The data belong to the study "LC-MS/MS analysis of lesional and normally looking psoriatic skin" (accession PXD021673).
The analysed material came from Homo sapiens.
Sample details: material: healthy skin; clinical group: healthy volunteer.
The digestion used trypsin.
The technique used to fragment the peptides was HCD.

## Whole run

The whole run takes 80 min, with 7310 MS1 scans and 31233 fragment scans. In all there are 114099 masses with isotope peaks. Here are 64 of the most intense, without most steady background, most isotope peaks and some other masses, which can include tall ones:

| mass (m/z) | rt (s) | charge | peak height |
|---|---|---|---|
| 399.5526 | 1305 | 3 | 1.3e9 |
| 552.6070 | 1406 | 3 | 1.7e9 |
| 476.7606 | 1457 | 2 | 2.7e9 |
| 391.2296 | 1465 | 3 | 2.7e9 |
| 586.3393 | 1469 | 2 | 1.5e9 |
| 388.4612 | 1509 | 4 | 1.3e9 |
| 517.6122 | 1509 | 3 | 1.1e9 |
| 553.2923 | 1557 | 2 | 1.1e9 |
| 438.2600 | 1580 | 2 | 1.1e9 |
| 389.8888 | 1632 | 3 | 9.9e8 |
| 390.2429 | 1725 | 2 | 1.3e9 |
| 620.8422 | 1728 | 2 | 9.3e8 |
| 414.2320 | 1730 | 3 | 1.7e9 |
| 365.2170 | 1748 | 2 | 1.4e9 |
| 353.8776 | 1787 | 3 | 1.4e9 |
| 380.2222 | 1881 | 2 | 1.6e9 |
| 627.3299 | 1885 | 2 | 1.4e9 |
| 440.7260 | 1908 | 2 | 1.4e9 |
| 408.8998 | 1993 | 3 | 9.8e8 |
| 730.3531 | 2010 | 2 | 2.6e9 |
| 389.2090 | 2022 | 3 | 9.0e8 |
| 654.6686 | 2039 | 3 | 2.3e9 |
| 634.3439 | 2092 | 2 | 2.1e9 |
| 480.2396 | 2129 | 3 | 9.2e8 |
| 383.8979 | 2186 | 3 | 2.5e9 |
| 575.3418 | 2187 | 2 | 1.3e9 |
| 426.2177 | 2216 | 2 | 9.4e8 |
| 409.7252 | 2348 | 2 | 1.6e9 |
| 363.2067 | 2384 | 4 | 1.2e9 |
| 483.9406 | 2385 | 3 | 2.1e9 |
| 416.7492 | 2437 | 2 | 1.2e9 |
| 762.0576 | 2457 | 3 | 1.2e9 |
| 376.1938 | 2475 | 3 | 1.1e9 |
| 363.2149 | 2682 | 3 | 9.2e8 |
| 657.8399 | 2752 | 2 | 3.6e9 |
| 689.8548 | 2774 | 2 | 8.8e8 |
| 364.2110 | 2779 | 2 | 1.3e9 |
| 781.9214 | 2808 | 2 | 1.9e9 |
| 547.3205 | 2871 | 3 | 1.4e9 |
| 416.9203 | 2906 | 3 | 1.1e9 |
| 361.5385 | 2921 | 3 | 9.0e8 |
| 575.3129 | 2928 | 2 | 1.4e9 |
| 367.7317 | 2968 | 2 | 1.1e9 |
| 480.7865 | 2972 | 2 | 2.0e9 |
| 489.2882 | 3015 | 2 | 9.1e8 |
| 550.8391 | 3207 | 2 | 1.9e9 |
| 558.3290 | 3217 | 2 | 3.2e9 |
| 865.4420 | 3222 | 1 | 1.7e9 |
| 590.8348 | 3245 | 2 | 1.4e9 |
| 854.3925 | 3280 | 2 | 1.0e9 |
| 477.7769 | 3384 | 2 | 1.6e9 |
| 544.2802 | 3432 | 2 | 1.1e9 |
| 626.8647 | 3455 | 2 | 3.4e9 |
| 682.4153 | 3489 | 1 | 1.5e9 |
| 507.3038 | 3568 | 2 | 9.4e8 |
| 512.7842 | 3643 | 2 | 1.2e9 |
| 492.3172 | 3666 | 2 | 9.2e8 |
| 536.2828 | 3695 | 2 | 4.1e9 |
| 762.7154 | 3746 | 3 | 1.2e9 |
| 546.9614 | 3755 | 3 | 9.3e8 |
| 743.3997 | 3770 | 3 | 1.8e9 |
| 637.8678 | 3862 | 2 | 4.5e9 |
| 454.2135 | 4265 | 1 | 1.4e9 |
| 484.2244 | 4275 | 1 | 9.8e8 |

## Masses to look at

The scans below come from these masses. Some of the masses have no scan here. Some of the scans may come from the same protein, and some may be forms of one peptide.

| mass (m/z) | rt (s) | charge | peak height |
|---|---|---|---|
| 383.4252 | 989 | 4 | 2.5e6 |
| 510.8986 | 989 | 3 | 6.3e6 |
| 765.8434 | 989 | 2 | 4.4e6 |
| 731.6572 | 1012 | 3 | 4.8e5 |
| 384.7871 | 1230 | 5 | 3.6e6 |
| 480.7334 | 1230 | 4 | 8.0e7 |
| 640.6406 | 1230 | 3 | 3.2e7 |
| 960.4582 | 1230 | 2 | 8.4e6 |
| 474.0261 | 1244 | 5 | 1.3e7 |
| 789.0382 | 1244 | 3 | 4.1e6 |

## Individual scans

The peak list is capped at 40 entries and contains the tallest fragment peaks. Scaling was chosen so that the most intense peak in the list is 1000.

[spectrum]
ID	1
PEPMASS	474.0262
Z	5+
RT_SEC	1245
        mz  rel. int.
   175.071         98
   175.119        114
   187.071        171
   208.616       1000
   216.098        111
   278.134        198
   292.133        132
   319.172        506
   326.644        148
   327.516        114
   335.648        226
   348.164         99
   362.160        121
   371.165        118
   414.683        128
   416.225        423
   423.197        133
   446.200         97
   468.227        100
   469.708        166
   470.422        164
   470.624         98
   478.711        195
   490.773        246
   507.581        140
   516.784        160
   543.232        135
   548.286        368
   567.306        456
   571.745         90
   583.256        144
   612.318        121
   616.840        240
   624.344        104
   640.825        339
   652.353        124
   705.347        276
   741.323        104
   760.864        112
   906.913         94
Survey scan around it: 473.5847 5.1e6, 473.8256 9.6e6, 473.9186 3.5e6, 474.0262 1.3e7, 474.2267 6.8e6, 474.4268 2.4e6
Annotation:
175.119: y1+
319.172: y3+
416.225: y4+
208.616: y4++
490.773: y9++
327.516: y9+++
548.286: y10++
612.318: y11++
640.825: y12++
705.347: y13++
446.200: b4+
583.256: b5+
292.133: b5++
335.648: b6++
741.323: b7+
371.165: b7++
414.683: b8++
478.711: b9++
543.232: b10++
571.745: b11++
906.913: b17++
760.864: y14-NH3++
326.644: b6-H2O++
362.160: b7-H2O++
469.708: b9-H2O++
175.071: a2+
470.422: prec-NH3^5
187.071: internal EG
216.098: internal SQ
470.624: prec-NH3^5 isotope
Best candidate: DSSRHSASQEGQDTIRGHPGSR picked at isotope +1
Confidence in the match: 0.99
From: Filaggrin (FLG, P20930)

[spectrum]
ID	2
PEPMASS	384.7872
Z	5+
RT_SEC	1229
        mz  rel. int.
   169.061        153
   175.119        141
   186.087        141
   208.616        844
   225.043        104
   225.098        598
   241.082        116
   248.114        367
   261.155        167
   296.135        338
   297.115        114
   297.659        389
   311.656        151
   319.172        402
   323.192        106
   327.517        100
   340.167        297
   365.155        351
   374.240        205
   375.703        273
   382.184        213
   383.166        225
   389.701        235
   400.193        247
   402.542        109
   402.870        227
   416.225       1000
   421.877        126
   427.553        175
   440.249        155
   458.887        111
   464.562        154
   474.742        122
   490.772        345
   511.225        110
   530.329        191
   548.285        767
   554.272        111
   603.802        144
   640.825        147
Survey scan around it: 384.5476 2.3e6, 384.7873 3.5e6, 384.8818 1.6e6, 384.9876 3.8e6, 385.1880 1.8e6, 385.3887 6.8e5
Annotation:
175.119: y1+
319.172: y3+
416.225: y4+
208.616: y4++
440.249: y8++
490.772: y9++
327.517: y9+++
548.285: y10++
640.825: y12++
427.553: y12+++
225.098: b2+
296.135: b3+
383.166: b4+
511.225: b5+
603.802: y11-NH3++
365.155: b4-H2O+
186.087: internal GQ
Best candidate: HSASQEGQDTIRGHPGSR
Confidence in the match: 0.99
From: Filaggrin (FLG, P20930)

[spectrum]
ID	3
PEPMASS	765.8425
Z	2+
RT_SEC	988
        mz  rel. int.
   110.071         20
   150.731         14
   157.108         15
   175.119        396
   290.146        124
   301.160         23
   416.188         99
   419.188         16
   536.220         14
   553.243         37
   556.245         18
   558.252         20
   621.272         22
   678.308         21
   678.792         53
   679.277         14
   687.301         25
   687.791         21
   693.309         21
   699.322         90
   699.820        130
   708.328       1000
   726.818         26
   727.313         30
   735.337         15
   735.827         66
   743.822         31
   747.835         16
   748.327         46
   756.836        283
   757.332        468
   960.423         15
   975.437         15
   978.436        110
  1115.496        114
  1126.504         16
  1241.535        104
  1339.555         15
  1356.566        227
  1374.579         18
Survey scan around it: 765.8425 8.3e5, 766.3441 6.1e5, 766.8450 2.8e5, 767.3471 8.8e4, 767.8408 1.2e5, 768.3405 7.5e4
Annotation:
175.119: y1+
290.146: y2+
419.188: y3+
556.245: y4+
693.309: y5+
978.436: y8+
1115.496: y9+
558.252: y9++
708.328: y12++
416.188: b4+
553.243: b5+
975.437: b9+
1241.535: b11+
621.272: b11++
1356.566: b12+
678.792: b12++
157.108: y1-H2O+
960.423: y8-H2O+
699.322: y12-H2O++
699.820: y12-NH3++
536.220: b5-NH3+
756.836: prec-H2O++
757.332: prec-NH3++
301.160: internal GSR
110.071: H immonium
Best candidate: DGSRHPTSHHEDR
Confidence in the match: 0.99
From: Filaggrin (FLG, P20930)

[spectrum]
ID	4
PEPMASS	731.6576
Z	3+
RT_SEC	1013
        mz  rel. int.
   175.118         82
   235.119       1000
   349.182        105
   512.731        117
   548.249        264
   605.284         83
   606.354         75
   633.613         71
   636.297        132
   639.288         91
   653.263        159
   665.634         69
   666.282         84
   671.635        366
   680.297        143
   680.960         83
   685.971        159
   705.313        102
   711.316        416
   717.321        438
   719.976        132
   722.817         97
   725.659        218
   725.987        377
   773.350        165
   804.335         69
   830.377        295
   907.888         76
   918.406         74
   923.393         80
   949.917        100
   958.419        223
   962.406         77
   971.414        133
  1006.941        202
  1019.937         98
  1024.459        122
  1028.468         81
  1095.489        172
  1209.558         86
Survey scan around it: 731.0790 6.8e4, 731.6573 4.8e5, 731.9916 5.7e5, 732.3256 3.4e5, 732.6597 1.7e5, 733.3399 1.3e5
Annotation:
175.118: y1+
349.182: y3+
636.297: y6+
773.350: y7+
830.377: y8+
1024.459: y10+
512.731: y10++
1095.489: y11+
548.249: y11++
235.119: b2+
725.659: prec-NH3+++
725.987: prec-NH3+++ isotope
Best candidate: HPTSHHEDRAGHGHSAESSR picked at isotope +1
Confidence in the match: 0.85
From: Filaggrin (FLG, P20930)

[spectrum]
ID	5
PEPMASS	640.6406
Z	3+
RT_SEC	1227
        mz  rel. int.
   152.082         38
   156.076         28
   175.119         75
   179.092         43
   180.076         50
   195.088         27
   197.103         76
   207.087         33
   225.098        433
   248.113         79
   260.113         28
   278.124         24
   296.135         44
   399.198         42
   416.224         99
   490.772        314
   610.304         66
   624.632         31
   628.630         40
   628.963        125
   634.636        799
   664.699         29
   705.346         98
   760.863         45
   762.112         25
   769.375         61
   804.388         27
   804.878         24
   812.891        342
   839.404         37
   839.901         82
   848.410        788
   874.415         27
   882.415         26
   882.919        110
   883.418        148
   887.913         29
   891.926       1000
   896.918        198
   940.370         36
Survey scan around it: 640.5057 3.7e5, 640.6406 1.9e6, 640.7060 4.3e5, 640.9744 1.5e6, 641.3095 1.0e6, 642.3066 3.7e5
Same neutral mass as scan 2, at another charge and at about the same time. Shared peaks include that scan's b2+, b3+, y1+, y4+ and y9++.
Annotation:
175.119: y1+
416.224: y4+
610.304: y6+
490.772: y9++
705.346: y13++
769.375: y14++
812.891: y15++
848.410: y16++
891.926: y17++
225.098: b2+
296.135: b3+
940.370: b9+
399.198: y4-NH3+
760.863: y14-NH3++
839.404: y16-H2O++
839.901: y16-NH3++
882.919: y17-H2O++
883.418: y17-NH3++
207.087: b2-H2O+
278.124: b3-H2O+
197.103: a2+
634.636: prec-H2O+++
195.088: internal GH
Best candidate: HSASQEGQDTIRGHPGSR
Confidence in the match: 0.99
From: Filaggrin (FLG, P20930)

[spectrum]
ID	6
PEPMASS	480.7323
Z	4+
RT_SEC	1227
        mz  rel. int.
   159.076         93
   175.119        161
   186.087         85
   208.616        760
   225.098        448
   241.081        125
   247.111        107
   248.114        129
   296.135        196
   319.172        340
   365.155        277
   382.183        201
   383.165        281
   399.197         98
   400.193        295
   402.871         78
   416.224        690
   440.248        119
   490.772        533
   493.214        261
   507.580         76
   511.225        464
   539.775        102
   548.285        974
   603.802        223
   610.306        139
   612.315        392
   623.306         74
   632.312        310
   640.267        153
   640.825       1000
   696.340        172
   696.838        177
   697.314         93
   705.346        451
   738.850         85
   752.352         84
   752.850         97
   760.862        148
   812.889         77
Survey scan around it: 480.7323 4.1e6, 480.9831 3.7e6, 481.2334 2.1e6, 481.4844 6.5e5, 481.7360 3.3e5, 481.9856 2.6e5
Same neutral mass as scan 5, in a different charge state and at about the same time. The peaks in common include scan 5's b2+, b3+, y1+, y4+, y6+, y9++, y13++ and y15++.
Annotation:
175.119: y1+
319.172: y3+
416.224: y4+
208.616: y4++
610.306: y6+
440.248: y8++
490.772: y9++
548.285: y10++
612.315: y11++
640.825: y12++
705.346: y13++
812.889: y15++
225.098: b2+
296.135: b3+
383.165: b4+
511.225: b5+
640.267: b6+
752.850: b14++
399.197: y4-NH3+
539.775: y10-NH3++
603.802: y11-NH3++
632.312: y12-NH3++
696.340: y13-H2O++
696.838: y13-NH3++
760.862: y14-NH3++
365.155: b4-H2O+
493.214: b5-H2O+
247.111: b5-H2O++
159.076: internal SA
186.087: internal GQ
Best candidate: HSASQEGQDTIRGHPGSR
Confidence in the match: 0.99
From: Filaggrin (FLG, P20930)

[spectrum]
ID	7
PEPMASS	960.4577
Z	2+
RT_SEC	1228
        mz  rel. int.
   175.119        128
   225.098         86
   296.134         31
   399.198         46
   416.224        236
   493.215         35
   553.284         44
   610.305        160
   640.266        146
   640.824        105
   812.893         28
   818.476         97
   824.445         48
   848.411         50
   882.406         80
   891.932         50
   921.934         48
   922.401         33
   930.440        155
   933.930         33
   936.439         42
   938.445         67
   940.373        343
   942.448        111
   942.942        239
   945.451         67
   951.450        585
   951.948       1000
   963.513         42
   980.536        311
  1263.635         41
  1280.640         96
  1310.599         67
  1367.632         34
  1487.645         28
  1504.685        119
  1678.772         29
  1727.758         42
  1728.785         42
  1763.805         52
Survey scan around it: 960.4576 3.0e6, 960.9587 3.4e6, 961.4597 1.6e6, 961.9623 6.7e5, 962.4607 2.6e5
The same neutral mass as scan 6, at another charge and at about the same time. Shared peaks include scan 6's b2+, b3+, b6+, y1+, y4+, y6+, y12++ and y15++.
Annotation:
175.119: y1+
416.224: y4+
553.284: y5+
610.305: y6+
980.536: y9+
1280.640: y12+
640.824: y12++
812.893: y15++
848.411: y16++
891.932: y17++
225.098: b2+
296.134: b3+
640.266: b6+
940.373: b9+
1310.599: b12+
1367.632: b13+
1504.685: b14+
399.198: y4-NH3+
963.513: y9-NH3+
1678.772: y16-NH3+
493.215: b5-H2O+
1487.645: b14-NH3+
951.450: prec-H2O++
951.948: prec-NH3++
Best candidate: HSASQEGQDTIRGHPGSR
Confidence in the match: 0.99
From: Filaggrin (FLG, P20930)

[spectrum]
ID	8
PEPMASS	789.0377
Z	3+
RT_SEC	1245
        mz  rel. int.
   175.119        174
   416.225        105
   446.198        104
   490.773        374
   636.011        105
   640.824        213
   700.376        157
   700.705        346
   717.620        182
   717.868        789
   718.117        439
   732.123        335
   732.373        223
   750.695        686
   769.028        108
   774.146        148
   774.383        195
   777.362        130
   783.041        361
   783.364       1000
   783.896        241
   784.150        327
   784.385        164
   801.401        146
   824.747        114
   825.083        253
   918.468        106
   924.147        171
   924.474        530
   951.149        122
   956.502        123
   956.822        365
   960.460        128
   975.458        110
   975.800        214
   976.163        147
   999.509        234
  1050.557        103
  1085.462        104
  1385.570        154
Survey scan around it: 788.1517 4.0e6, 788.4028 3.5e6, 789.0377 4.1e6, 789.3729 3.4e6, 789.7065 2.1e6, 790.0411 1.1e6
Relative to scan 7, this peptide measures about 445.19 Da heavier. The peaks in common include scan 7's y1+, y4+ and y12++. Moved by the same mass: that scan's b6+ to 1085.462 (b10+ here), b9+ to 1385.570 (b13+ here).
Annotation:
175.119: y1+
416.225: y4+
490.773: y9++
640.824: y12++
960.460: y18++
750.695: y21+++
446.198: b4+
1085.462: b10+
1385.570: b13+
783.041: prec-H2O+++
783.364: prec-NH3+++
Best candidate: DSSRHSASQEGQDTIRGHPGSR
Confidence in the match: 0.60
From: Filaggrin (FLG, P20930), if the peptide is right

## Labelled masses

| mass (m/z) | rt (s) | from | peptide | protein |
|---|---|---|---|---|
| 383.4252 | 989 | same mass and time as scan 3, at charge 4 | DGSRHPTSHHEDR | FLG |
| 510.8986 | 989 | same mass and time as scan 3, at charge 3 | DGSRHPTSHHEDR | FLG |
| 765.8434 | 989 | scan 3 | DGSRHPTSHHEDR | FLG |
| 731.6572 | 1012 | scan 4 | HPTSHHEDRAGHGHSAESSR picked at isotope +1 | FLG |
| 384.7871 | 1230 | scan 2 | HSASQEGQDTIRGHPGSR | FLG |
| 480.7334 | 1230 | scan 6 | HSASQEGQDTIRGHPGSR | FLG |
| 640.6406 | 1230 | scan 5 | HSASQEGQDTIRGHPGSR | FLG |
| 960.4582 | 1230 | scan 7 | HSASQEGQDTIRGHPGSR | FLG |
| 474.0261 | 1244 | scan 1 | DSSRHSASQEGQDTIRGHPGSR picked at isotope +1 | FLG |
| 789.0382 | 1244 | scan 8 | DSSRHSASQEGQDTIRGHPGSR (uncertain) | FLG, if the peptide is right |

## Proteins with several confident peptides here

- Scans 1, 2, 3, 4, 5, 6 and 7: 4 peptides of Filaggrin (FLG, P20930). These scans cover residues 3573-3596 and 3744-3765 of its 4061 residues. Scan 8 may belong here too.